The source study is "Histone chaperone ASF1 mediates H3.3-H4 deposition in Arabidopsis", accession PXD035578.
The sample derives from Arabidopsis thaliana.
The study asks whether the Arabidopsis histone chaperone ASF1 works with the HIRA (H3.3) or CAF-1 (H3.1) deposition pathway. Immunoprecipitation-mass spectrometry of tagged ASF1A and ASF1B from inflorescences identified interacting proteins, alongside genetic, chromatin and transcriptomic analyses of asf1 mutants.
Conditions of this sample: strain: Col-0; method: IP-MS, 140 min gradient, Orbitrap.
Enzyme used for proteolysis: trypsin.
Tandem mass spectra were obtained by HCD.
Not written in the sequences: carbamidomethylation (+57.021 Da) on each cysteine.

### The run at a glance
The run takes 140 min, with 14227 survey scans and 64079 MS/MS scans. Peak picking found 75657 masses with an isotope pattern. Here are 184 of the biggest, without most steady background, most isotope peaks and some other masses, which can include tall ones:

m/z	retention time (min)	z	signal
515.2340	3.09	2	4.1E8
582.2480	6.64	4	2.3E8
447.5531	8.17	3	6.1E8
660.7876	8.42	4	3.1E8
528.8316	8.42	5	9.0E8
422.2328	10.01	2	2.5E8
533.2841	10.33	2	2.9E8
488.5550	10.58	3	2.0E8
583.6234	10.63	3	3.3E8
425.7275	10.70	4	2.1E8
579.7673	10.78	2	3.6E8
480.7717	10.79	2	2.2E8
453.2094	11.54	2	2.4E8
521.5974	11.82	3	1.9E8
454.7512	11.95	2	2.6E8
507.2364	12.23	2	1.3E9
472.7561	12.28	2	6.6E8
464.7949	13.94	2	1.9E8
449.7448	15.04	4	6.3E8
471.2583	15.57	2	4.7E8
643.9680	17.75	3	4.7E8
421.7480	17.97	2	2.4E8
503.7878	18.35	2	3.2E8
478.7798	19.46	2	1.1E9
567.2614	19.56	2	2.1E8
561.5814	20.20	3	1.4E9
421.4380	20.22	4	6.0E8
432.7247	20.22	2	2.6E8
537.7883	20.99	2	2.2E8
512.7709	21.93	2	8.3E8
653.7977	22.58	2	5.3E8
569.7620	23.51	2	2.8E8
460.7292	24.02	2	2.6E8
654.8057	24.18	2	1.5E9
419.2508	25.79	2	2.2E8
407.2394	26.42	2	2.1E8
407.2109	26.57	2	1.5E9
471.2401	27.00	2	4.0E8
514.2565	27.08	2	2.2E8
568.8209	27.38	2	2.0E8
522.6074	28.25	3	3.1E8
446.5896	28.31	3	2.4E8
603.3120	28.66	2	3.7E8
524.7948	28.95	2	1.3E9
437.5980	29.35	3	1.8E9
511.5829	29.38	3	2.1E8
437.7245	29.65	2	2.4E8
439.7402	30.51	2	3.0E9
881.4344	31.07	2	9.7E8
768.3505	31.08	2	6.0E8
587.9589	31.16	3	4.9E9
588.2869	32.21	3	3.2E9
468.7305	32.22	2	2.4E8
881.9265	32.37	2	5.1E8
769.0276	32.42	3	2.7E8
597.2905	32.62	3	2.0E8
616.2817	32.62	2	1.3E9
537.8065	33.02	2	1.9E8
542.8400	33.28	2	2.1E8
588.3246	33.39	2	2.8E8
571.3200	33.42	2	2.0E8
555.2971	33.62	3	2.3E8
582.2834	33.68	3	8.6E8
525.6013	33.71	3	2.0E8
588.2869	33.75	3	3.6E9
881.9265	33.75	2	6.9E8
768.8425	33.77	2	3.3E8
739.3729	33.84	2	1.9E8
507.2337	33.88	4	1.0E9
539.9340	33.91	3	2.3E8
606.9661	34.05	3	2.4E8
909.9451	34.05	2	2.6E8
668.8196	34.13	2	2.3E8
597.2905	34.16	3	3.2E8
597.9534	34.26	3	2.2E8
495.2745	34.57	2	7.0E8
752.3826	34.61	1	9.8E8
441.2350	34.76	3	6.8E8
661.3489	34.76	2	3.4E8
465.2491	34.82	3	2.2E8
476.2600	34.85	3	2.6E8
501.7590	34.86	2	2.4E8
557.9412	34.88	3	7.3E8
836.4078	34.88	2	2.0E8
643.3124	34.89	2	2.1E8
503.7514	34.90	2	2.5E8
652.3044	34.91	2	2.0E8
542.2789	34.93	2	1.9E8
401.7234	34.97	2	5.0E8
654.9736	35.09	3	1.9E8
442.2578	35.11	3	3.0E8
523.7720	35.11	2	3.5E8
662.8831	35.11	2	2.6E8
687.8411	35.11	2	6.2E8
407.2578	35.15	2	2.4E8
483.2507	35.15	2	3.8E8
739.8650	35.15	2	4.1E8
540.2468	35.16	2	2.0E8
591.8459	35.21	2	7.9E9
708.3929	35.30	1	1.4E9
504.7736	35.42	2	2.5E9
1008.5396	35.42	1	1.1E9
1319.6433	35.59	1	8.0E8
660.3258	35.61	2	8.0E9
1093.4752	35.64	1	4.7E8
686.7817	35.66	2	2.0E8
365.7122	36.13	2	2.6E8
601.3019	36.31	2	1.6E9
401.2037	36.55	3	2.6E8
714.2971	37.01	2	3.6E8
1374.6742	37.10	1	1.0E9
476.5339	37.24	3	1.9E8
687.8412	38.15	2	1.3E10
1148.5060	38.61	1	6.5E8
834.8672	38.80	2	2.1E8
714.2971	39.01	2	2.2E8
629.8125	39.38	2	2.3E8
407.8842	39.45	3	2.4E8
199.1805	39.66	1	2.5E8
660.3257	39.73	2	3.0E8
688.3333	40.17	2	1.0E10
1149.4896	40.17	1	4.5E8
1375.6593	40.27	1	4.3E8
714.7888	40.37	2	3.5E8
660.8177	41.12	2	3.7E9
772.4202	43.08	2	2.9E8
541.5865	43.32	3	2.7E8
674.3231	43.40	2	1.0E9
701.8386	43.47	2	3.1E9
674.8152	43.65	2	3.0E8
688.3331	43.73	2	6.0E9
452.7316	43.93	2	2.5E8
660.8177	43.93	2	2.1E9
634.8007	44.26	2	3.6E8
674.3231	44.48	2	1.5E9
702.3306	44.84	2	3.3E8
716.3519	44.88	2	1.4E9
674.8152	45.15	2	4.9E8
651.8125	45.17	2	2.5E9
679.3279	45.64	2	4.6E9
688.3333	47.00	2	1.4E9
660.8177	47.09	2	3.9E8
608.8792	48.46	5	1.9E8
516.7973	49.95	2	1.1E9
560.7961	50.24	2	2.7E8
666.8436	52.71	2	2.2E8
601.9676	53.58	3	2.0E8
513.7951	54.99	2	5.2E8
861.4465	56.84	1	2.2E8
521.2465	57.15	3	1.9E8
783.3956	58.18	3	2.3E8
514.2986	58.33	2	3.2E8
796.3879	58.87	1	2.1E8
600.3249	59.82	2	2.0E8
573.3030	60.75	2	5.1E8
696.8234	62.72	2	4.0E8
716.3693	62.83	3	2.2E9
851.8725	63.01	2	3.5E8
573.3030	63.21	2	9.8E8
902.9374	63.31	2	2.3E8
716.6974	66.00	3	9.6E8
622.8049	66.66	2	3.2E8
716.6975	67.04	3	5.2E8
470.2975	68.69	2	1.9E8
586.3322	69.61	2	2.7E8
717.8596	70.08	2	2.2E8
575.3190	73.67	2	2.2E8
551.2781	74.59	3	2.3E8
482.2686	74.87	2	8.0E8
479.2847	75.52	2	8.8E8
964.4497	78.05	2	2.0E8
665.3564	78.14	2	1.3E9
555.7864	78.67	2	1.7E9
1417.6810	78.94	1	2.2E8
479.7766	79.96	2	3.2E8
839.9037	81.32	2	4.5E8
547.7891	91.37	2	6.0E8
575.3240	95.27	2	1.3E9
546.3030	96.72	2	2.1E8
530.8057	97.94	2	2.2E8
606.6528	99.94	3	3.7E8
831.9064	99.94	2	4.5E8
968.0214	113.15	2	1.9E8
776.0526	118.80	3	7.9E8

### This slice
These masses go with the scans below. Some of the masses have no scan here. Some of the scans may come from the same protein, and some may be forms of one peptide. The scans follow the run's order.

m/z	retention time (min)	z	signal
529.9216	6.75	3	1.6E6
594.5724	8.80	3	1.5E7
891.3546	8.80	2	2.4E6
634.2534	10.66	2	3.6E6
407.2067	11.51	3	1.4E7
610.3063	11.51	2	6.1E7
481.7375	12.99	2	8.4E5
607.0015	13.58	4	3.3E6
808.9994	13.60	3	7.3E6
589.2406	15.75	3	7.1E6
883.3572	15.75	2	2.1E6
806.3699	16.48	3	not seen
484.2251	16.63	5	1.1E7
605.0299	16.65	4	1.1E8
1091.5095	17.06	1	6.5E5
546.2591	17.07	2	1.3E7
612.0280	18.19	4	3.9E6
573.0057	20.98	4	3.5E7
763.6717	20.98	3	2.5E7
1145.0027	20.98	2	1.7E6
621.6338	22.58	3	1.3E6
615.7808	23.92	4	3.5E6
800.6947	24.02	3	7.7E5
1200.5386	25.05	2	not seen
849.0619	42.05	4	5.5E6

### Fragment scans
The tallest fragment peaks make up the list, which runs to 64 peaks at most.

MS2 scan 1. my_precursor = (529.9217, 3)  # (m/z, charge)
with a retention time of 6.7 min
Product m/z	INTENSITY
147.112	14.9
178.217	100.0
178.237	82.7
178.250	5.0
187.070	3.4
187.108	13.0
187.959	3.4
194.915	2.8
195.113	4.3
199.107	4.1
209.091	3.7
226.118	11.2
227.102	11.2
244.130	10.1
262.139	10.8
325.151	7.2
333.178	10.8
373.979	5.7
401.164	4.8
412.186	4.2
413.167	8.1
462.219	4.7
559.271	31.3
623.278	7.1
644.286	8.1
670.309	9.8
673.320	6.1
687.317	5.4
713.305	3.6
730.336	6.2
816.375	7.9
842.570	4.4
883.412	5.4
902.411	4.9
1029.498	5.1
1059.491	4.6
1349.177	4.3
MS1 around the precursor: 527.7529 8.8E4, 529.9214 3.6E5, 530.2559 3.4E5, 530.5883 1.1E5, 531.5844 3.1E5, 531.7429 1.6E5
Hits:
- KDVGEDKEQPEADK [99%]
Protein: DEK domain-containing chromatin-associated protein 4 (DEK4, F4K4Y5)
Ion assignments:
147.112 → y1
226.118 → b2-H2O
227.102 → b2-NH3
244.130 → b2
262.139 → y2
333.178 → y3
401.164 → internal-DVGE
413.167 → internal-PEAD
462.219 → y4
559.271 → y5
623.278 → y11++
644.286 → b6
670.309 → y6-NH3
730.336 → y13++
816.375 → y7
883.412 → b8-H2O
1029.498 → b9
1059.491 → y9

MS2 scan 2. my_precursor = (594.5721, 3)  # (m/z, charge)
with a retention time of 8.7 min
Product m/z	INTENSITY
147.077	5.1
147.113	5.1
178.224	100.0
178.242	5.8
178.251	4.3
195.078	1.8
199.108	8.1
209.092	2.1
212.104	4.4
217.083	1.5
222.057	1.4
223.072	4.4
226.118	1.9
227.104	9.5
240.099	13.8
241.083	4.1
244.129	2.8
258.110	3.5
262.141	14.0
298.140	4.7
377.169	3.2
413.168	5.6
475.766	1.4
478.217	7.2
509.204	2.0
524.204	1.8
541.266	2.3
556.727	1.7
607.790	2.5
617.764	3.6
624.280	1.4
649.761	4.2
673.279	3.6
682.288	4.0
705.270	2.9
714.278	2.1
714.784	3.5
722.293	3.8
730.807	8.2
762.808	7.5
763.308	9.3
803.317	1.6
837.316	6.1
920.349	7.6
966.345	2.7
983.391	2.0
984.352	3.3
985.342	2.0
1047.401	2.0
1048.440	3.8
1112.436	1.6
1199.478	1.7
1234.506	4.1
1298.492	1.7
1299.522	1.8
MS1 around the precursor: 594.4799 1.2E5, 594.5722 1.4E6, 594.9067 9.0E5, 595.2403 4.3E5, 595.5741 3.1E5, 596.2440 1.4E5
Hits:
- EQPEADKM[Oxidation]DEDTDDK [99%]
Protein: DEK domain-containing chromatin-associated protein 4 (DEK4, F4K4Y5)
Ion assignments:
147.113 → y1
240.099 → b2-H2O
241.083 → b2-NH3
244.129 → y2-H2O
258.110 → b2
262.141 → y2
298.140 → internal-PEA
377.169 → y3
413.168 → internal-PEAD
478.217 → y4
541.266 → internal-PEADK
556.727 → y9++
617.764 → y11-CH4SO++
649.761 → y11++
705.270 → y6-NH3
714.278 → y12++
714.784 → y12++ M+1
722.293 → y6
730.807 → y13-CH4SO++
762.808 → y13++
763.308 → y13++ M+1
837.316 → y7
920.349 → y8-CH4SO
966.345 → y8-H2O
984.352 → y8
1112.436 → y9
1234.506 → y11-CH4SO

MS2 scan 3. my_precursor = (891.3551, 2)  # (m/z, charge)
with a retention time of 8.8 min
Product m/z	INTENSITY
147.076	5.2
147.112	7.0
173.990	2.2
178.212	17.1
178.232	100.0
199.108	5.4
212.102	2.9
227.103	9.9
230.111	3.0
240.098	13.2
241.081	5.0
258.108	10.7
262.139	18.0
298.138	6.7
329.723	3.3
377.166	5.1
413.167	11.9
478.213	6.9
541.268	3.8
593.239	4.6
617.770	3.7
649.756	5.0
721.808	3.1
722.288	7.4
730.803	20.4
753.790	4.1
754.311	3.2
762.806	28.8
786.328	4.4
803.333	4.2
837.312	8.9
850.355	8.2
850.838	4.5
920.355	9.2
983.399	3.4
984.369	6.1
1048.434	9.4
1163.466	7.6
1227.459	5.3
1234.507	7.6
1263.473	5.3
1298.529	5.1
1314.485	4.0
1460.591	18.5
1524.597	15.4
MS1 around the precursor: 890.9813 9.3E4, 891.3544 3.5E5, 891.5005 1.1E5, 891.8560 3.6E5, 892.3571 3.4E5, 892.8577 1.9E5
Same neutral mass as scan 2, at another charge and at about the same time. The peaks in common include that scan's y1, y2, y3, y4, y6, y7, y11++ and y13++.
Hits:
- EQPEADKM[Oxidation]DEDTDDK [99%]
Protein: DEK domain-containing chromatin-associated protein 4 (DEK4, F4K4Y5)
Ion assignments:
147.112 → y1
230.111 → a2
240.098 → b2-H2O
241.081 → b2-NH3
258.108 → b2
262.139 → y2
298.138 → internal-PEA
377.166 → y3
413.167 → internal-PEAD
478.213 → y4
593.239 → y5
649.756 → y11++
722.288 → y6
730.803 → y13-CH4SO++
753.790 → y13-H2O++
762.806 → y13++
837.312 → y7
1163.466 → y10-CH4SO
1227.459 → y10
1234.507 → y11-CH4SO
1460.591 → y13-CH4SO
1524.597 → y13

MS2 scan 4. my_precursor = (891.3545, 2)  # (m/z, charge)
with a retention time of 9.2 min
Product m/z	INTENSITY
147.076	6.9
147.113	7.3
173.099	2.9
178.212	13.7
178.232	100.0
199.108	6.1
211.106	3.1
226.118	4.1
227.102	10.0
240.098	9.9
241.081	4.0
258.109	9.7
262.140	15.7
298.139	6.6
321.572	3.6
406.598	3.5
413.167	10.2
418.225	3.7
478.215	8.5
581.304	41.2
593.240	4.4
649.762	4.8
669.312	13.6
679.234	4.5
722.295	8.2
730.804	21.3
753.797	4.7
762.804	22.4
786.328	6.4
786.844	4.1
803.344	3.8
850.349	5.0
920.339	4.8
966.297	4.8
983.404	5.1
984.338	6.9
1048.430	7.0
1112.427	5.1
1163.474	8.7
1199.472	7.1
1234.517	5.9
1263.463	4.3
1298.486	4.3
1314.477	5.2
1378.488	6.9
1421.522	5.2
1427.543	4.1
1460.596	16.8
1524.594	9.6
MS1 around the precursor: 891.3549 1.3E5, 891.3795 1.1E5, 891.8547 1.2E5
The same neutral mass as scan 2, at another charge and at about the same time. Shared peaks include that scan's b2, y1, y2, y4, y8, y9, y11++ and y13++.
Hits:
- EQPEADKM[Oxidation]DEDTDDK [99%]
Protein: DEK domain-containing chromatin-associated protein 4 (DEK4, F4K4Y5)
Ion assignments:
147.113 → y1
240.098 → b2-H2O
241.081 → b2-NH3
258.109 → b2
262.140 → y2
298.139 → internal-PEA
413.167 → internal-PEAD
478.215 → y4
593.240 → y5
649.762 → y11++
730.804 → y13-CH4SO++
753.797 → y13-H2O++
762.804 → y13++
984.338 → y8
1112.427 → y9
1163.474 → y10-CH4SO
1298.486 → y11
1427.543 → y12
1460.596 → y13-CH4SO
1524.594 → y13

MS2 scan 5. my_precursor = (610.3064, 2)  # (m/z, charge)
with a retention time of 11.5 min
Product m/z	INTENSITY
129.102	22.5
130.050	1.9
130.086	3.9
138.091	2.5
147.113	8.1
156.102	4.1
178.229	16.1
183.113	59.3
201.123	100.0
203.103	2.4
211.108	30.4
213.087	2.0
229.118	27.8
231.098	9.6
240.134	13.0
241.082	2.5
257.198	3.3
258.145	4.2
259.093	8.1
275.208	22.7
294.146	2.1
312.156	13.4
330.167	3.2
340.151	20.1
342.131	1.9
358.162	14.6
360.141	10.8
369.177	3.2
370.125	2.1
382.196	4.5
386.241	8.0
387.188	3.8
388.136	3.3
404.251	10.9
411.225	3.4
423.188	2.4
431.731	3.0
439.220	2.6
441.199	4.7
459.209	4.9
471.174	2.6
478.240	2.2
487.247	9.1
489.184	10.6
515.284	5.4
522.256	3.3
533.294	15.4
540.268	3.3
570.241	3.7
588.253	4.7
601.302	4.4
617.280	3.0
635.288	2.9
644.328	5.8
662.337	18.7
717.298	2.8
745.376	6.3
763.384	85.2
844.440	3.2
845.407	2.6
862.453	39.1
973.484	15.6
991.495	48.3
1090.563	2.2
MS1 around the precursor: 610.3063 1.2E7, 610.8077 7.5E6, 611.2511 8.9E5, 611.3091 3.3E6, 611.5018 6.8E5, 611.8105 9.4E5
Hits:
- EVEVTEEEKK [99%]
Protein: DEK domain-containing chromatin-associated protein 4 (DEK4, F4K4Y5)
Ion assignments:
129.102 → y1-H2O
130.086 → y1-NH3
147.113 → y1
201.123 → a2
203.103 → internal-TE-CO
211.108 → b2-H2O
213.087 → internal-TE-H2O
229.118 → b2
231.098 → internal-TE
240.134 → internal-EK-H2O
241.082 → internal-EE-H2O
257.198 → y2-H2O
258.145 → internal-EK
259.093 → internal-EE
275.208 → y2
330.167 → a3
340.151 → b3-H2O
342.131 → internal-TEE-H2O
358.162 → b3
360.141 → internal-TEE
369.177 → internal-EEK-H2O
370.125 → internal-EEE-H2O
382.196 → y6++
386.241 → y3-H2O
387.188 → internal-EEK
388.136 → internal-EEE
404.251 → y3
431.731 → y7++
439.220 → b4-H2O
459.209 → internal-EVTE
487.247 → y8-H2O++
489.184 → internal-TEEE
515.284 → y4-H2O
533.294 → y4
540.268 → b5-H2O
601.302 → parent-H2O++
644.328 → y5-H2O
662.337 → y5
745.376 → y6-H2O
763.384 → y6
844.440 → y7-H2O
862.453 → y7
973.484 → y8-H2O
991.495 → y8
1090.563 → y9

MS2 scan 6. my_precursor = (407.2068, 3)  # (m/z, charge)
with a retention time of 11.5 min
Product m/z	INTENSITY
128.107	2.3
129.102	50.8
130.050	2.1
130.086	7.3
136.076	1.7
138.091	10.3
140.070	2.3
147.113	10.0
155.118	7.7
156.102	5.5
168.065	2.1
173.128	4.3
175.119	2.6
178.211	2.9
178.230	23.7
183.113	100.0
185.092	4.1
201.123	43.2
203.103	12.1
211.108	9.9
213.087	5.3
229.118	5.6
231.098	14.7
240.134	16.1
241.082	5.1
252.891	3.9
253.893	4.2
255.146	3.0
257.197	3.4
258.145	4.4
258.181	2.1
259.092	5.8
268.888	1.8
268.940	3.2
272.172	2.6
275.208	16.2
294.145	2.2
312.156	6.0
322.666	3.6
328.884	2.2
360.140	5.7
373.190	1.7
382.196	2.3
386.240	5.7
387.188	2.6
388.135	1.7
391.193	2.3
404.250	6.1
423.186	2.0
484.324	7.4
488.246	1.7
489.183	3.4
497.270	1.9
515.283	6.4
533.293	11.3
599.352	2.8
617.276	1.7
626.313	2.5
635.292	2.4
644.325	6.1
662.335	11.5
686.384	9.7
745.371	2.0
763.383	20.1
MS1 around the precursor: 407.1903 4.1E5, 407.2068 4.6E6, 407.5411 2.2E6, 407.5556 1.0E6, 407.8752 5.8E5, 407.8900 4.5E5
Same neutral mass as scan 5, in a different charge state and at about the same time. The peaks in common include scan 5's b2, y1, y2, y3, y4, y5, y6 and y6++.
Hits:
- EVEVTEEEKK [99%]
Protein: DEK domain-containing chromatin-associated protein 4 (DEK4, F4K4Y5)
Ion assignments:
129.102 → y1-H2O
130.086 → y1-NH3
147.113 → y1
201.123 → a2
211.108 → b2-H2O
229.118 → b2
257.197 → y2-H2O
258.145 → y4-H2O++
258.181 → y2-NH3
275.208 → y2
322.666 → y5-H2O++
360.140 → internal-TEE
373.190 → y6-H2O++
382.196 → y6++
386.240 → y3-H2O
387.188 → internal-EEK
388.135 → internal-EEE
404.250 → y3
489.183 → internal-TEEE
515.283 → y4-H2O
533.293 → y4
644.325 → y5-H2O
662.335 → y5
745.371 → y6-H2O
763.383 → y6

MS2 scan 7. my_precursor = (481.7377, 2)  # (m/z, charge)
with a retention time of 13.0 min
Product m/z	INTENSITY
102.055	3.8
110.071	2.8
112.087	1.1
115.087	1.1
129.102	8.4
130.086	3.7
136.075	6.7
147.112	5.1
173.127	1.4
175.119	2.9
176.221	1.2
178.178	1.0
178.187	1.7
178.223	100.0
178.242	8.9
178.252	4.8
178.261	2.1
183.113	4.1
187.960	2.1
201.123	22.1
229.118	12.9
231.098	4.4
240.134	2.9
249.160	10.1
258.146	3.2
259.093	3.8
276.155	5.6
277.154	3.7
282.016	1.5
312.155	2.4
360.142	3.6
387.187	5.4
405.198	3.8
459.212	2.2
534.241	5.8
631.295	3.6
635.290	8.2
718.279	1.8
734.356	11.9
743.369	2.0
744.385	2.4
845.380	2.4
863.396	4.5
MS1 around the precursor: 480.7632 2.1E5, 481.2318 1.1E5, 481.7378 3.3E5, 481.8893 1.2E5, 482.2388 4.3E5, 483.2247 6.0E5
Against scan 5, the neutral mass is about 257.14 Da lighter. The peaks in common include that scan's y1. Shifted by that mass: scan 5's y4 to 276.155 (y2 here), y5 to 405.198 (y3 here), y8 to 734.356 (y6 here).
Hits:
- VEVTEEEK [99%]
Protein: DEK domain-containing chromatin-associated protein 4 (DEK4, F4K4Y5)
Ion assignments:
102.055 → Imm-E
129.102 → y1-H2O
130.086 → y1-NH3
147.112 → y1
201.123 → a2
229.118 → b2
258.146 → y2-H2O
276.155 → y2
360.142 → internal-TEE
387.187 → y3-H2O
405.198 → y3
534.241 → y4
635.290 → y5
734.356 → y6
845.380 → y7-H2O
863.396 → y7

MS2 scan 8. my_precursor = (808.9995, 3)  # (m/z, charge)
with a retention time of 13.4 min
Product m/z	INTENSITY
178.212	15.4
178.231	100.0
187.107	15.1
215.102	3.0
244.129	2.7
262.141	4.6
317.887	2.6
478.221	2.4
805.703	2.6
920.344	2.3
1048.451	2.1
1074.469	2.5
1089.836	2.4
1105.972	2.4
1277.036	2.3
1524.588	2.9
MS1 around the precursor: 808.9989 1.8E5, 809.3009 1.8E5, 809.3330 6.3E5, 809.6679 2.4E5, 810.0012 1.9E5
Compared with scan 3, the neutral mass is about 643.28 Da heavier. Shared peaks include scan 3's y2, y4 and y13.
Hits:
- DVGEDKEQPEADKM[Oxidation]DEDTDDK [60%]
Protein: DEK domain-containing chromatin-associated protein 4 (DEK4, F4K4Y5), if the peptide is right
Ion assignments:
187.107 → a2
215.102 → b2
244.129 → a3
262.141 → y2
478.221 → y4
920.344 → y8-CH4SO
1524.588 → y13

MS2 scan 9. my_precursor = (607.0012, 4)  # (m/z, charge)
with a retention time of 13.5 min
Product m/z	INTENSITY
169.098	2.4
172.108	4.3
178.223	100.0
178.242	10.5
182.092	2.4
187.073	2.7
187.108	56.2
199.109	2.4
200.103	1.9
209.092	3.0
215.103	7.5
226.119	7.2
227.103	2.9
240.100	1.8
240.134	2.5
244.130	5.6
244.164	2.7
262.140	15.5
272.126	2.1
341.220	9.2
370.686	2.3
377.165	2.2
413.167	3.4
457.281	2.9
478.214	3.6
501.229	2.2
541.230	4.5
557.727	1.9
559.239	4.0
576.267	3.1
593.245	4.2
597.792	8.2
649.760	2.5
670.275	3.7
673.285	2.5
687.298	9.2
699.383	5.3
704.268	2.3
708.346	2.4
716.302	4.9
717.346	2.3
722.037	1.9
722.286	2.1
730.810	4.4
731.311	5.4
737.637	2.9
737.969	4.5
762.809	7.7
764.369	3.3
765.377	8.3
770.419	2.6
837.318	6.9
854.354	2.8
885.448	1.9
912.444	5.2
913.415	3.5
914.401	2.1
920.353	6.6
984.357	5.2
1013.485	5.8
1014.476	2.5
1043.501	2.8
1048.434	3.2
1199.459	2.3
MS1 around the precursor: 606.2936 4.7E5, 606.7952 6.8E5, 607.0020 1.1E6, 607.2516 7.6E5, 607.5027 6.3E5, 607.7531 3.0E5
Compared with scan 3, the neutral mass is about 643.28 Da heavier. The peaks in common include that scan's y2, y3, y4, y5, y6, y7, y11++ and y13++.
Hits:
- DVGEDKEQPEADKM[Oxidation]DEDTDDK [99%]
Protein: DEK domain-containing chromatin-associated protein 4 (DEK4, F4K4Y5)
Ion assignments:
187.108 → a2
215.103 → b2
244.130 → a3
262.140 → y2
272.126 → b3
377.165 → y3
413.167 → internal-PEAD
478.214 → y4
501.229 → internal-DKEQ
593.245 → y5
649.760 → y11++
704.268 → y6-H2O
722.286 → y6
730.810 → y13-CH4SO++
731.311 → y13-CH4SO++ M+1
737.637 → y19+++
737.969 → y19+++ M+1
762.809 → y13++
837.318 → y7
920.353 → y8-CH4SO
984.357 → y8

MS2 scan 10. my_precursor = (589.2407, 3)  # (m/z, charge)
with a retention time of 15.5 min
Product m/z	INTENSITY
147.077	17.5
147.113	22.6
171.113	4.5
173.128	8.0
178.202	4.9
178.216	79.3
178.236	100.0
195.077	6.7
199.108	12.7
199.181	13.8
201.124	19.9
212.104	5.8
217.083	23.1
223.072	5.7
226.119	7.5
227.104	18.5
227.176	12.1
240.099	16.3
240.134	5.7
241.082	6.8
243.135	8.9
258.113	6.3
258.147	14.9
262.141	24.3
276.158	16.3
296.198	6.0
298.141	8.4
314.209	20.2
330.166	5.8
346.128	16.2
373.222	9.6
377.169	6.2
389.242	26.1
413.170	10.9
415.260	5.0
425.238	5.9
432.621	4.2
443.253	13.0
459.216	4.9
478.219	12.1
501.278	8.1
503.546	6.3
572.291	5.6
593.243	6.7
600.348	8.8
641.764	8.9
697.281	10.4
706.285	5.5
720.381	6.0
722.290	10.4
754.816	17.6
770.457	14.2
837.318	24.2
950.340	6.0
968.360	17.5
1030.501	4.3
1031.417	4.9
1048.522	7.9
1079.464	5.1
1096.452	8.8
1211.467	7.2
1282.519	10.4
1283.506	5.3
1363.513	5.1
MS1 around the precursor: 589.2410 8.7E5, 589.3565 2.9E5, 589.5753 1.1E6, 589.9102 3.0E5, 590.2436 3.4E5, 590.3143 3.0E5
Relative to scan 4, this peptide measures about 15.99 Da lighter. Recurring here: that scan's b2, y1, y2, y4 and y5. Shifted by that mass, divided by the ion's charge: scan 4's y8 to 968.360, y9 to 1096.452, y11 to 1282.519, y11++ to 641.764, y13++ to 754.816.
Hits:
- EQPEADKMDEDTDDK [99%]
Protein: DEK domain-containing chromatin-associated protein 4 (DEK4, F4K4Y5)
Ion assignments:
147.113 → y1
240.099 → b2-H2O
241.082 → b2-NH3
258.113 → b2
262.141 → y2
298.141 → internal-PEA
346.128 → internal-EDT
377.169 → y3
413.170 → internal-PEAD
478.219 → y4
503.546 → y13+++
593.243 → y5
641.764 → y11++
697.281 → y12-H2O++
706.285 → y12++
722.290 → y6
754.816 → y13++
837.318 → y7
950.340 → y8-H2O
968.360 → y8
1096.452 → y9
1211.467 → y10
1282.519 → y11

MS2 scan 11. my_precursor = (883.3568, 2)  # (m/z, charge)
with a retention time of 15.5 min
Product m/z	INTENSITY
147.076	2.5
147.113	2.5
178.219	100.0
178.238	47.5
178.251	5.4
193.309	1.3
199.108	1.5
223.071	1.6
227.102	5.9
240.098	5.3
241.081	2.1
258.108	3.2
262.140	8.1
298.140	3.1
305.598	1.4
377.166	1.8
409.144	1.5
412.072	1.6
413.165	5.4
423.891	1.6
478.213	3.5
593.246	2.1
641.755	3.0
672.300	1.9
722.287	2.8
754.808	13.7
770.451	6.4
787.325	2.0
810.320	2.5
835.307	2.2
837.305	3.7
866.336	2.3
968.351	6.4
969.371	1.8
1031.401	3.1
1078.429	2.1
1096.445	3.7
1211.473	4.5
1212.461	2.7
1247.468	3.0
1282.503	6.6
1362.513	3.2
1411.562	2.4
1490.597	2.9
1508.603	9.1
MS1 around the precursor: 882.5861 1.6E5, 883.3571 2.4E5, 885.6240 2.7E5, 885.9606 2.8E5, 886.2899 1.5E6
Same neutral mass as scan 10, at another charge and at about the same time. Recurring here: that scan's y6, y7, y8, y9, y10, y11, y11++ and y13++.
Hits:
- EQPEADKMDEDTDDK [99%]
Protein: DEK domain-containing chromatin-associated protein 4 (DEK4, F4K4Y5)
Ion assignments:
147.113 → y1
240.098 → b2-H2O
241.081 → b2-NH3
258.108 → b2
262.140 → y2
298.140 → internal-PEA
377.166 → y3
413.165 → internal-PEAD
478.213 → y4
593.246 → y5
641.755 → y11++
672.300 → internal-PEADKM
722.287 → y6
754.808 → y13++
837.305 → y7
968.351 → y8
1078.429 → y9-H2O
1096.445 → y9
1211.473 → y10
1282.503 → y11
1411.562 → y12
1490.597 → y13-H2O
1508.603 → y13

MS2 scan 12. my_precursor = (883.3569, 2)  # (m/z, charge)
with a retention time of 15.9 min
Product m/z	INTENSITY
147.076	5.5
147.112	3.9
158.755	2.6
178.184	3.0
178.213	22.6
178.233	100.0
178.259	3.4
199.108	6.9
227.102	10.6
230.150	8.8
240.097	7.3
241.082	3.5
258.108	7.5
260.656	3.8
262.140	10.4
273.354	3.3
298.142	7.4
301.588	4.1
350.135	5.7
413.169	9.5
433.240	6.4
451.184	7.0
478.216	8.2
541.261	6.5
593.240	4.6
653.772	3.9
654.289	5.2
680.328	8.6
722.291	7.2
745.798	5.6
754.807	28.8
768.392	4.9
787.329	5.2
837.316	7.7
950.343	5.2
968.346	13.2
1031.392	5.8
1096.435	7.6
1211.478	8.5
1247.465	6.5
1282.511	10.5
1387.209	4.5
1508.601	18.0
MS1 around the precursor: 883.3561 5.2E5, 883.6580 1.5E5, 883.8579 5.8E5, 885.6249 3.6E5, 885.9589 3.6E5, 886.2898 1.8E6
The same precursor as scan 11 and at about the same time. Shared peaks include that scan's y6, y7, y8, y9, y10, y11, y13 and y13++.
Hits:
- EQPEADKMDEDTDDK [99%]
Protein: DEK domain-containing chromatin-associated protein 4 (DEK4, F4K4Y5)
Ion assignments:
147.112 → y1
240.097 → b2-H2O
241.082 → b2-NH3
258.108 → b2
262.140 → y2
298.142 → internal-PEA
413.169 → internal-PEAD
478.216 → y4
541.261 → internal-PEADK
593.240 → y5
722.291 → y6
745.798 → y13-H2O++
754.807 → y13++
837.316 → y7
950.343 → y8-H2O
968.346 → y8
1096.435 → y9
1211.478 → y10
1282.511 → y11
1508.601 → y13

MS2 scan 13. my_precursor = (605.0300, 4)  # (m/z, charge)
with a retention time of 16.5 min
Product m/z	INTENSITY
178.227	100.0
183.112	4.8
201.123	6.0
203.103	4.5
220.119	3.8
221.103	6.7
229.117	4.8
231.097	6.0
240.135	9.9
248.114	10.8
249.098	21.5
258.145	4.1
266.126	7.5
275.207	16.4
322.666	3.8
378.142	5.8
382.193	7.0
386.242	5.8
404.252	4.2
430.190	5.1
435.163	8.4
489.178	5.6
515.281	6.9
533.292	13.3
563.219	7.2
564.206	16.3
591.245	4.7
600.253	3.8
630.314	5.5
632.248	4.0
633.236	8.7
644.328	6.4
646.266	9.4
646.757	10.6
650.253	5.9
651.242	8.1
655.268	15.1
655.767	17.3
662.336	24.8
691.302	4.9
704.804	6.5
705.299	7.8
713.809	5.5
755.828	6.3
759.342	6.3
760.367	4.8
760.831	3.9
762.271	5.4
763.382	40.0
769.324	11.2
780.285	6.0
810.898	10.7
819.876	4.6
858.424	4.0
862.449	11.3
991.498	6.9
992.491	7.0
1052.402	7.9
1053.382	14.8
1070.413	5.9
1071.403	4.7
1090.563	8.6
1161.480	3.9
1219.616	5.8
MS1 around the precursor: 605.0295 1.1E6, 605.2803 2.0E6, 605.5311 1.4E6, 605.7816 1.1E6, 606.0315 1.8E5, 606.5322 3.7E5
Relative to scan 6, this peptide measures about 1197.49 Da heavier. Shared peaks include that scan's y2, y3, y4, y5, y6 and y6++.
Hits:
- QHEGESETGDKEVEVTEEEKK [99%]
Protein: DEK domain-containing chromatin-associated protein 4 (DEK4, F4K4Y5)
Ion assignments:
183.112 → internal-VT-H2O
201.123 → internal-VT
203.103 → internal-ET-CO
229.117 → internal-EV
231.097 → internal-ET
248.114 → b2-H2O
249.098 → b2-NH3
258.145 → y4-H2O++
266.126 → b2
275.207 → y2
322.666 → y5-H2O++
378.142 → b3-NH3
382.193 → y6++
386.242 → y3-H2O
404.252 → y3
430.190 → internal-GDKE
435.163 → b4-NH3
515.281 → y4-H2O
533.292 → y4
563.219 → b5-H2O
564.206 → b5-NH3
591.245 → b11-NH3++
644.328 → y5-H2O
650.253 → b6-H2O
651.242 → b6-NH3
655.268 → b12-H2O++
655.767 → b12-NH3++
662.336 → y5
704.804 → b13-H2O++
705.299 → b13-NH3++
713.809 → b13++
760.367 → y13++
763.382 → y6
769.324 → b14-H2O++
780.285 → b7-NH3
810.898 → y14++
862.449 → y7
991.498 → y8
1052.402 → b10-H2O
1053.382 → b10-NH3
1070.413 → b10
1090.563 → y9
1219.616 → y10

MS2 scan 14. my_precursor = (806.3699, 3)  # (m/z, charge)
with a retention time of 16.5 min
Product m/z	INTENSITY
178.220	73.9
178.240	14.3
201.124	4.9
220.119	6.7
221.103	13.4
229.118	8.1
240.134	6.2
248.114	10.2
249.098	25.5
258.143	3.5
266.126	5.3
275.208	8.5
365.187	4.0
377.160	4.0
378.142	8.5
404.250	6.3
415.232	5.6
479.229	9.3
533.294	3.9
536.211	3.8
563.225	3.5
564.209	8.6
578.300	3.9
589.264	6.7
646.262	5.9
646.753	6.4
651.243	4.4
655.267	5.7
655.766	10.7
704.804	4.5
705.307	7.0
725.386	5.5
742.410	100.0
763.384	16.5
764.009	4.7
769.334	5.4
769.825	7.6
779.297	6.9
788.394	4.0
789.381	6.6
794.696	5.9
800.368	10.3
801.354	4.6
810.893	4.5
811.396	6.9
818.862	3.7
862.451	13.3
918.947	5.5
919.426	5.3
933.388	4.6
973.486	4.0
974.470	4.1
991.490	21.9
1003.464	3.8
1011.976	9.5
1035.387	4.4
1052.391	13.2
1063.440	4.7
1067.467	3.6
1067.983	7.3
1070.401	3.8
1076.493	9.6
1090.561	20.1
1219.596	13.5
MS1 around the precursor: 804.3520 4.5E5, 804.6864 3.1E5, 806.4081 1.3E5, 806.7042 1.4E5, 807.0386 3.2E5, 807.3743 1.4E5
Same neutral mass as scan 13, at another charge and at about the same time. Shared peaks include scan 13's y3, y4, y6, y7, y8, y9, y10 and y14++.
Hits:
- QHEGESETGDKEVEVTEEEKK [99%]
Protein: DEK domain-containing chromatin-associated protein 4 (DEK4, F4K4Y5)
Ion assignments:
201.124 → internal-VT
229.118 → internal-EV
248.114 → b2-H2O
249.098 → b2-NH3
258.143 → y4-H2O++
266.126 → b2
275.208 → y2
377.160 → b3-H2O
378.142 → b3-NH3
404.250 → y3
533.294 → y4
563.225 → b5-H2O
564.209 → b5-NH3
651.243 → b6-NH3
655.267 → b12-H2O++
655.766 → b12-NH3++
704.804 → b13-H2O++
705.307 → b13-H2O++ M+1
763.384 → y6
769.334 → b14-H2O++
769.825 → b14-NH3++
779.297 → b7-H2O
800.368 → parent-H2O+++
810.893 → y14++
811.396 → y14++ M+1
818.862 → b15-H2O++
862.451 → y7
918.947 → y16++
973.486 → y8-H2O
974.470 → y8-NH3
991.490 → y8
1003.464 → y18-NH3++
1011.976 → y18++
1052.391 → b10-H2O
1063.440 → b19-NH3++
1067.983 → y19-NH3++
1070.401 → b10
1076.493 → y19++
1090.561 → y9
1219.596 → y10

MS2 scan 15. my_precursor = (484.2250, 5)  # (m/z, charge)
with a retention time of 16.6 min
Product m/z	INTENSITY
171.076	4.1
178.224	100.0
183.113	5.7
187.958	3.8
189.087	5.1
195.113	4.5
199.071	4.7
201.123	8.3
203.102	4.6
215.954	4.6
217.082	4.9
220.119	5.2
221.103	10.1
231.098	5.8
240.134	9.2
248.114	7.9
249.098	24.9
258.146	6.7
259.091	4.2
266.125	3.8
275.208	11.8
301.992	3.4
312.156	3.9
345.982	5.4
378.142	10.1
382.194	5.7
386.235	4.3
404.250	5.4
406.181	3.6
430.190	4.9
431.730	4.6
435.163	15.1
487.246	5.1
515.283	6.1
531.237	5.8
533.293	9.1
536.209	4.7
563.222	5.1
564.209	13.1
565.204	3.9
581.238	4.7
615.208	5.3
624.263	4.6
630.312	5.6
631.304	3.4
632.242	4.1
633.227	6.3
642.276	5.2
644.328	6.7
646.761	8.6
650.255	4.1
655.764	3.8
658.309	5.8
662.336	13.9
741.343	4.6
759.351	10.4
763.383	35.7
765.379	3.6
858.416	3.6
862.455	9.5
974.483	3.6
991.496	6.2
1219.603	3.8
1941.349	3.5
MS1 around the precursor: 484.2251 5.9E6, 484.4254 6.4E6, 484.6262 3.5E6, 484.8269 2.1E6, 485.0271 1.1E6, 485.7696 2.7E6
Same neutral mass as scan 14, at another charge and at about the same time. Recurring here: that scan's b2, y2, y3, y4, y6, y7, y8 and y10.
Hits:
- QHEGESETGDKEVEVTEEEKK [99%]
Protein: DEK domain-containing chromatin-associated protein 4 (DEK4, F4K4Y5)
Ion assignments:
183.113 → internal-VT-H2O
189.087 → internal-ES-CO
199.071 → internal-ES-H2O
201.123 → internal-VT
203.102 → internal-ET-CO
217.082 → internal-ES
231.098 → internal-ET
248.114 → b2-H2O
249.098 → b2-NH3
258.146 → y4-H2O++
259.091 → internal-EE
266.125 → b2
275.208 → y2
378.142 → b3-NH3
382.194 → y6++
386.235 → y3-H2O
404.250 → y3
430.190 → internal-GDKE
431.730 → y7++
435.163 → b4-NH3
487.246 → y8-H2O++
515.283 → y4-H2O
533.293 → y4
563.222 → b5-H2O
564.209 → b5-NH3
644.328 → y5-H2O
650.255 → b6-H2O
655.764 → b12-NH3++
662.336 → y5
763.383 → y6
862.455 → y7
991.496 → y8
1219.603 → y10

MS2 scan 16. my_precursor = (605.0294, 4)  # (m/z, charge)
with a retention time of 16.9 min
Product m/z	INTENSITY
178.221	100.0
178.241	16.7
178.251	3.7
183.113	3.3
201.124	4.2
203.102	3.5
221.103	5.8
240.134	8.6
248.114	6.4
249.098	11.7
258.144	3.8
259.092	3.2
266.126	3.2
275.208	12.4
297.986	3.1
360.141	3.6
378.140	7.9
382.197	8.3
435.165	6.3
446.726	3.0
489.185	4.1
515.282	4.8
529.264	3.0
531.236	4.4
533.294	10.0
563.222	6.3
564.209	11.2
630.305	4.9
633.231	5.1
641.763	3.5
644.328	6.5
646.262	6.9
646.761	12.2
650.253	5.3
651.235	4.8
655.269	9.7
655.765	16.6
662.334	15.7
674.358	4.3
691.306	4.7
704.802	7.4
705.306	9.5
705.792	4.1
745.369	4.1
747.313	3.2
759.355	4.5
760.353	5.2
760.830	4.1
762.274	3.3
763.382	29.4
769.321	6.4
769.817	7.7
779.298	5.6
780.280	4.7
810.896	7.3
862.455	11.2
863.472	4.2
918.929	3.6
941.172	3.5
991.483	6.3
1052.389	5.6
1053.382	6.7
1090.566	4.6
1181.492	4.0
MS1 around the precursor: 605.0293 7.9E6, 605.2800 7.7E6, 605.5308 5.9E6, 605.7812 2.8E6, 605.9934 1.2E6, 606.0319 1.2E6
Same neutral mass as scan 15, at another charge and at about the same time. The peaks in common include that scan's b2, y2, y4, y5, y6, y6++, y7 and y8.
Hits:
- QHEGESETGDKEVEVTEEEKK [99%]
Protein: DEK domain-containing chromatin-associated protein 4 (DEK4, F4K4Y5)
Ion assignments:
183.113 → internal-VT-H2O
201.124 → internal-VT
248.114 → b2-H2O
249.098 → b2-NH3
258.144 → y4-H2O++
259.092 → internal-EE
266.126 → b2
275.208 → y2
360.141 → internal-TEE
378.140 → b3-NH3
382.197 → y6++
435.165 → b4-NH3
489.185 → internal-TEEE
515.282 → y4-H2O
533.294 → y4
563.222 → b5-H2O
564.209 → b5-NH3
644.328 → y5-H2O
650.253 → b6-H2O
651.235 → b6-NH3
655.269 → b12-H2O++
655.765 → b12-NH3++
662.334 → y5
674.358 → y11++
704.802 → b13-H2O++
705.306 → b13-NH3++
745.369 → y6-H2O
763.382 → y6
769.321 → b14-H2O++
769.817 → b14-NH3++
779.298 → b7-H2O
780.280 → b7-NH3
810.896 → y14++
862.455 → y7
918.929 → y16++
991.483 → y8
1052.389 → b10-H2O
1053.382 → b10-NH3
1090.566 → y9
1181.492 → b11-NH3

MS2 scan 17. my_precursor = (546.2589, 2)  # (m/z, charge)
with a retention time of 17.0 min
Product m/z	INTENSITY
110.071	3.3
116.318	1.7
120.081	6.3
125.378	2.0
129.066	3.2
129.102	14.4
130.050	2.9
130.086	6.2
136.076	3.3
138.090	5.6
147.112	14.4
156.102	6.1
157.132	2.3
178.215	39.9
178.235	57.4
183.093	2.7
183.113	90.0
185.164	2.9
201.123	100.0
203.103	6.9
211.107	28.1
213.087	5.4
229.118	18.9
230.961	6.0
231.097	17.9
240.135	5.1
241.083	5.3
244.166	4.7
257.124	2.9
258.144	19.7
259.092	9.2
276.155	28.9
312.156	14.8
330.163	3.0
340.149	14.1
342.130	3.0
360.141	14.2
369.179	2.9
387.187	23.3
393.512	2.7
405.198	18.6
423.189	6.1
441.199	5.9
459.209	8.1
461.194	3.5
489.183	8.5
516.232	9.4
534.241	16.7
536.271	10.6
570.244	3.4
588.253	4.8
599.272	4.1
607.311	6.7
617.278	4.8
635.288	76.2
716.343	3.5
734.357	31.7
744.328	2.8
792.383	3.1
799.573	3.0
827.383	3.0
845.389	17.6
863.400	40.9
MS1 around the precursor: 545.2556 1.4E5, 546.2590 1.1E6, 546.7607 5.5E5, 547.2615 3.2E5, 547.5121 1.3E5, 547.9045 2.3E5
Against scan 5, this peptide measures about 128.10 Da lighter. The peaks in common include scan 5's b2 and y1. Shifted by that mass: that scan's y3 to 276.155 (y2 here), y4 to 405.198 (y3 here), y5 to 534.241 (y4 here), y6 to 635.288 (y5 here), y7 to 734.357 (y6 here).
Hits:
- EVEVTEEEK [99%]
Protein: DEK domain-containing chromatin-associated protein 4 (DEK4, F4K4Y5)
Ion assignments:
129.102 → y1-H2O
130.086 → y1-NH3
147.112 → y1
201.123 → a2
203.103 → internal-TE-CO
211.107 → b2-H2O
213.087 → internal-TE-H2O
229.118 → b2
231.097 → internal-TE
241.083 → internal-EE-H2O
258.144 → y2-H2O
259.092 → internal-EE
276.155 → y2
330.163 → a3
340.149 → b3-H2O
342.130 → internal-TEE-H2O
360.141 → internal-TEE
387.187 → y3-H2O
405.198 → y3
459.209 → internal-EVTE
489.183 → internal-TEEE
516.232 → y4-H2O
534.241 → y4
617.278 → y5-H2O
635.288 → y5
716.343 → y6-H2O
734.357 → y6
845.389 → y7-H2O
863.400 → y7

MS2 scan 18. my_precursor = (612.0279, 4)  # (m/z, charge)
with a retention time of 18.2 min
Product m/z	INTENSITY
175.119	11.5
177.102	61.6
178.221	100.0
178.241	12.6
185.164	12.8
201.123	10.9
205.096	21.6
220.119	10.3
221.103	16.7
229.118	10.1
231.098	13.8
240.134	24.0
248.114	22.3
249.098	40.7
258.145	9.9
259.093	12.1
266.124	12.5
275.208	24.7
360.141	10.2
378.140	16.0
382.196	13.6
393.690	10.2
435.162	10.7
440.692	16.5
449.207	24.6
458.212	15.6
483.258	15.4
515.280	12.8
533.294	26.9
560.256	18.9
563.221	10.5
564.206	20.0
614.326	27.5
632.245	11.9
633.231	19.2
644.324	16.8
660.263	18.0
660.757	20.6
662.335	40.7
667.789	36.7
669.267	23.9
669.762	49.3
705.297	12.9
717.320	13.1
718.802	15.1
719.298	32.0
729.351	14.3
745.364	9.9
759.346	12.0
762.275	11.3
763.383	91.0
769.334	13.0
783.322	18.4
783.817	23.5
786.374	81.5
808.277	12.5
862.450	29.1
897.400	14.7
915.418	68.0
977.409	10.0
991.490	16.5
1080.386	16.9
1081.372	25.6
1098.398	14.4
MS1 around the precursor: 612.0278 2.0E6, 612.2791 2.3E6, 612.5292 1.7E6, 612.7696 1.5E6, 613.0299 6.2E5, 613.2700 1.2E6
Hits:
- QHEGES[Formyl]ETGDKEVEVTEEEKK [35%]
Protein: DEK domain-containing chromatin-associated protein 4 (DEK4, F4K4Y5), if the peptide is right
Ion assignments:
201.123 → internal-VT
229.118 → internal-EV
231.098 → internal-ET
248.114 → b2-H2O
249.098 → b2-NH3
258.145 → y4-H2O++
259.093 → internal-EE
266.124 → b2
275.208 → y2
360.141 → internal-TEE
378.140 → b3-NH3
382.196 → y6++
435.162 → b4-NH3
515.280 → y4-H2O
533.294 → y4
563.221 → b5-H2O
564.206 → b5-NH3
644.324 → y5-H2O
662.335 → y5
669.267 → b12-H2O++
669.762 → b12-NH3++
718.802 → b13-H2O++
719.298 → b13-NH3++
745.364 → y6-H2O
763.383 → y6
783.322 → b14-H2O++
783.817 → b14-NH3++
808.277 → b7-NH3
862.450 → y7
991.490 → y8
1080.386 → b10-H2O
1081.372 → b10-NH3
1098.398 → b10

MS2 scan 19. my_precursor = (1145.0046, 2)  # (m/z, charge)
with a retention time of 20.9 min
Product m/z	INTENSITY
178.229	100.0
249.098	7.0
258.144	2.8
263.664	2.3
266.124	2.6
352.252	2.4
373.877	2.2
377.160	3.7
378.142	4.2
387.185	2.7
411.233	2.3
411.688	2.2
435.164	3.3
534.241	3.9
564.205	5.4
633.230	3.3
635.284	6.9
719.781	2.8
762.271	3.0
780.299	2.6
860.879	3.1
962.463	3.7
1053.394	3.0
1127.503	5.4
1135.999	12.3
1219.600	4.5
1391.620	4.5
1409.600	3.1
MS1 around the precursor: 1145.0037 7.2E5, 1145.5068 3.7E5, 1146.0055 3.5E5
Against scan 14, the neutral mass is about 128.09 Da lighter. The peaks in common include that scan's b2. Shifted by that mass: that scan's y6 to 635.284 (y5 here), y9 to 962.463 (y8 here).
Hits:
- QHEGESETGDKEVEVTEEEK [90%]
Protein: DEK domain-containing chromatin-associated protein 4 (DEK4, F4K4Y5)
Ion assignments:
249.098 → b2-NH3
258.144 → y2-H2O
266.124 → b2
378.142 → b3-NH3
387.185 → y3-H2O
435.164 → b4-NH3
534.241 → y4
564.205 → b5-NH3
635.284 → y5
962.463 → y8
1135.999 → parent-H2O++
1219.600 → y10

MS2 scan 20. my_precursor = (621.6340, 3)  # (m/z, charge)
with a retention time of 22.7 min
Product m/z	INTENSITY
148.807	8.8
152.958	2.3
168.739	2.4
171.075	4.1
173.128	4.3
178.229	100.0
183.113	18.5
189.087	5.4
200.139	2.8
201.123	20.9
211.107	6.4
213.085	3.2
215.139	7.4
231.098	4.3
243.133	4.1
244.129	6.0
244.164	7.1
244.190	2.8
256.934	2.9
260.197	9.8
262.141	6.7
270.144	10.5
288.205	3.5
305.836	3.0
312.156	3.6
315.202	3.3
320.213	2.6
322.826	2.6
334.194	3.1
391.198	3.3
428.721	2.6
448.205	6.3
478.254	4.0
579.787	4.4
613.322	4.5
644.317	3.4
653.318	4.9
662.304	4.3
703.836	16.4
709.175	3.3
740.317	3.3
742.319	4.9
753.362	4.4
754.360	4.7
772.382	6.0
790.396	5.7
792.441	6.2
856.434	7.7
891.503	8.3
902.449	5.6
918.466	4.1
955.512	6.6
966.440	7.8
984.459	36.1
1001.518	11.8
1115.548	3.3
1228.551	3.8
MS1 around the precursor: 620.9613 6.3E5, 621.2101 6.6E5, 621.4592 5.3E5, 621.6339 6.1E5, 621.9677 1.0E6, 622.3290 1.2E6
Hits:
- EVEVTEEEKKDVGEDK [90%]
Protein: DEK domain-containing chromatin-associated protein 4 (DEK4, F4K4Y5)
Ion assignments:
201.123 → a2
211.107 → b2-H2O
244.129 → y2-H2O
262.141 → y2
448.205 → y4
579.787 → y10-H2O++
653.318 → y11++
662.304 → y6
703.836 → y12++
772.382 → y7-H2O
790.396 → y7

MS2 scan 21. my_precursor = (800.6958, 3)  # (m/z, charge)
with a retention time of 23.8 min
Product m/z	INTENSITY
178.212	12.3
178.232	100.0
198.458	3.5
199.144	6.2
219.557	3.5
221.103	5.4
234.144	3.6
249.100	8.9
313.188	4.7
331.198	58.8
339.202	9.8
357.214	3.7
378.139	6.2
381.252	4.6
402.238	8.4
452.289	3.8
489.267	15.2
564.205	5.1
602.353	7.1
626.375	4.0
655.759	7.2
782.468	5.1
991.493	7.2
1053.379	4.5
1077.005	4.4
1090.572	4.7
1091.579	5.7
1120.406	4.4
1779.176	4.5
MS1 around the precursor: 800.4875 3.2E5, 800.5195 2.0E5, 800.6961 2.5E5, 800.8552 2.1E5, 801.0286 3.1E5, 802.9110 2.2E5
Against scan 14, this peptide measures about 17.02 Da lighter. Shared peaks include scan 14's y8 and y9. Shifted by that mass: scan 14's b2 to 249.100, b10 to 1053.379.
Hits:
- [Gln->pyro-Glu]-QHEGESETGDKEVEVTEEEKK [90%]
Protein: DEK domain-containing chromatin-associated protein 4 (DEK4, F4K4Y5)
Ion assignments:
221.103 → a2
249.100 → b2
378.139 → b3
564.205 → b5
655.759 → b12++
991.493 → y8
1053.379 → b10
1090.572 → y9
1091.579 → y9 M+1

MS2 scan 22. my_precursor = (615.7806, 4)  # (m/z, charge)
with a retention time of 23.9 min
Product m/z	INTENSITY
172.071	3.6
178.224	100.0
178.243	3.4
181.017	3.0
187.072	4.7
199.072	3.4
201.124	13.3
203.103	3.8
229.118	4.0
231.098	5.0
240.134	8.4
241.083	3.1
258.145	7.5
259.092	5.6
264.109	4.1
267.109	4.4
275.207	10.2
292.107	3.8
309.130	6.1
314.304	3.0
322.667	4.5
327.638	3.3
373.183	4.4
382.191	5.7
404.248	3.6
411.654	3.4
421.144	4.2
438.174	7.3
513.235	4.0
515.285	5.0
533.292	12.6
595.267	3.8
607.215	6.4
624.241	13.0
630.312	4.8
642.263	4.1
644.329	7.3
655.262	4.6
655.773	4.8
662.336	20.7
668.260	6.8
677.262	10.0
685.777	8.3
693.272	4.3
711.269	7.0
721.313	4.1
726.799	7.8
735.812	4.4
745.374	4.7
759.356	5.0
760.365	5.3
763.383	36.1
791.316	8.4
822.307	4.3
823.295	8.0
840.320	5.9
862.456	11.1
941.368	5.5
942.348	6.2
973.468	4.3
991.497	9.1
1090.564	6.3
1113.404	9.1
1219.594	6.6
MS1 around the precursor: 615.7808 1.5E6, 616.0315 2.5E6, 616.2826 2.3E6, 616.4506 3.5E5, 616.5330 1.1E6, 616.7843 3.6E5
Compared with scan 13, the neutral mass is about 43.00 Da heavier. Recurring here: that scan's y4, y5, y6, y6++, y7, y8, y9 and y10. Moved by the same mass: scan 13's b2 to 309.130, b10 to 1113.404.
Hits:
- [Carbamyl]-QHEGESETGDKEVEVTEEEKK [90%]
Protein: DEK domain-containing chromatin-associated protein 4 (DEK4, F4K4Y5)
Ion assignments:
172.071 → b1
187.072 → internal-EG
201.124 → internal-VT
203.103 → internal-ET-CO
229.118 → internal-EV
231.098 → internal-ET
241.083 → internal-EE-H2O
258.145 → y4-H2O++
259.092 → internal-EE
267.109 → internal-HE
275.207 → y2
292.107 → b2-NH3
309.130 → b2
322.667 → y5-H2O++
373.183 → y6-H2O++
382.191 → y6++
404.248 → y3
411.654 → b7-H2O++
421.144 → b3-NH3
438.174 → b3
515.285 → y4-H2O
533.292 → y4
607.215 → b5-NH3
624.241 → b5
644.329 → y5-H2O
662.336 → y5
677.262 → b12-NH3++
685.777 → b12++
711.269 → b6
726.799 → b13-NH3++
745.374 → y6-H2O
763.383 → y6
791.316 → b14-NH3++
822.307 → b7-H2O
823.295 → b7-NH3
840.320 → b7
862.456 → y7
941.368 → b8
991.497 → y8
1090.564 → y9
1113.404 → b10
1219.594 → y10

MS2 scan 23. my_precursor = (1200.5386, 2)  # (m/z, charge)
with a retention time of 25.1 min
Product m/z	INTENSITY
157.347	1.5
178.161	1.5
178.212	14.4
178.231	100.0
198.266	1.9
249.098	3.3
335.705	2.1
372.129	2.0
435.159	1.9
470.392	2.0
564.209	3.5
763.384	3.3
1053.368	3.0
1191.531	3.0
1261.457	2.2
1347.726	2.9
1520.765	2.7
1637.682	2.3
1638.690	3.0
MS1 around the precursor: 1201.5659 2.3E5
The same neutral mass as scan 21, in a different charge state. The peaks in common include scan 21's b2, b5 and b10.
Hits:
- [Gln->pyro-Glu]-QHEGESETGDKEVEVTEEEKK [90%]
Protein: DEK domain-containing chromatin-associated protein 4 (DEK4, F4K4Y5)
Ion assignments:
249.098 → b2
435.159 → b4
564.209 → b5
763.384 → y6
1053.368 → b10
1191.531 → parent-H2O++
1347.726 → y11
1637.682 → b15
1638.690 → b15 M+1

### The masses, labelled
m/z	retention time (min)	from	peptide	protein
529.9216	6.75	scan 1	KDVGEDKEQPEADK	DEK4
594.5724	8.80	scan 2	EQPEADKM[Oxidation]DEDTDDK	DEK4
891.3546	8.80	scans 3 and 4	EQPEADKM[Oxidation]DEDTDDK	DEK4
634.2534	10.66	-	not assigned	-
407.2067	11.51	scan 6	EVEVTEEEKK	DEK4
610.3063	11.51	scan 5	EVEVTEEEKK	DEK4
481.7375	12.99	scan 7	VEVTEEEK	DEK4
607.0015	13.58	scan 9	DVGEDKEQPEADKM[Oxidation]DEDTDDK	DEK4
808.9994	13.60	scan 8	DVGEDKEQPEADKM[Oxidation]DEDTDDK (uncertain)	DEK4, if the peptide is right
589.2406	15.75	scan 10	EQPEADKMDEDTDDK	DEK4
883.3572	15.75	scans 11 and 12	EQPEADKMDEDTDDK	DEK4
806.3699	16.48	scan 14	QHEGESETGDKEVEVTEEEKK	DEK4
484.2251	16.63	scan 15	QHEGESETGDKEVEVTEEEKK	DEK4
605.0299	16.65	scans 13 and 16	QHEGESETGDKEVEVTEEEKK	DEK4
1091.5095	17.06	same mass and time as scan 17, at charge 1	EVEVTEEEK	DEK4
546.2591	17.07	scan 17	EVEVTEEEK	DEK4
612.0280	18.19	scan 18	QHEGES[Formyl]ETGDKEVEVTEEEKK (only a guess)	DEK4, if the peptide is right
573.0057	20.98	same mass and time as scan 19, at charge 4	QHEGESETGDKEVEVTEEEK	DEK4
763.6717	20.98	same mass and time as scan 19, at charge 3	QHEGESETGDKEVEVTEEEK	DEK4
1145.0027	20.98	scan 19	QHEGESETGDKEVEVTEEEK	DEK4
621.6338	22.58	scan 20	EVEVTEEEKKDVGEDK	DEK4
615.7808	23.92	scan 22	[Carbamyl]-QHEGESETGDKEVEVTEEEKK	DEK4
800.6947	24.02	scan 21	[Gln->pyro-Glu]-QHEGESETGDKEVEVTEEEKK	DEK4
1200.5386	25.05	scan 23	[Gln->pyro-Glu]-QHEGESETGDKEVEVTEEEKK	DEK4
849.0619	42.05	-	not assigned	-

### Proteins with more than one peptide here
- Scans 1, 2, 3, 4, 5, 6, 7, 9, 10, 11, 12, 13, 14, 15, 16, 17, 19, 20, 21, 22 and 23: 9 peptides of DEK domain-containing chromatin-associated protein 4 (DEK4, F4K4Y5). These scans cover residues 63-104 of its 778 residues. Scans 8 and 18 may belong here too.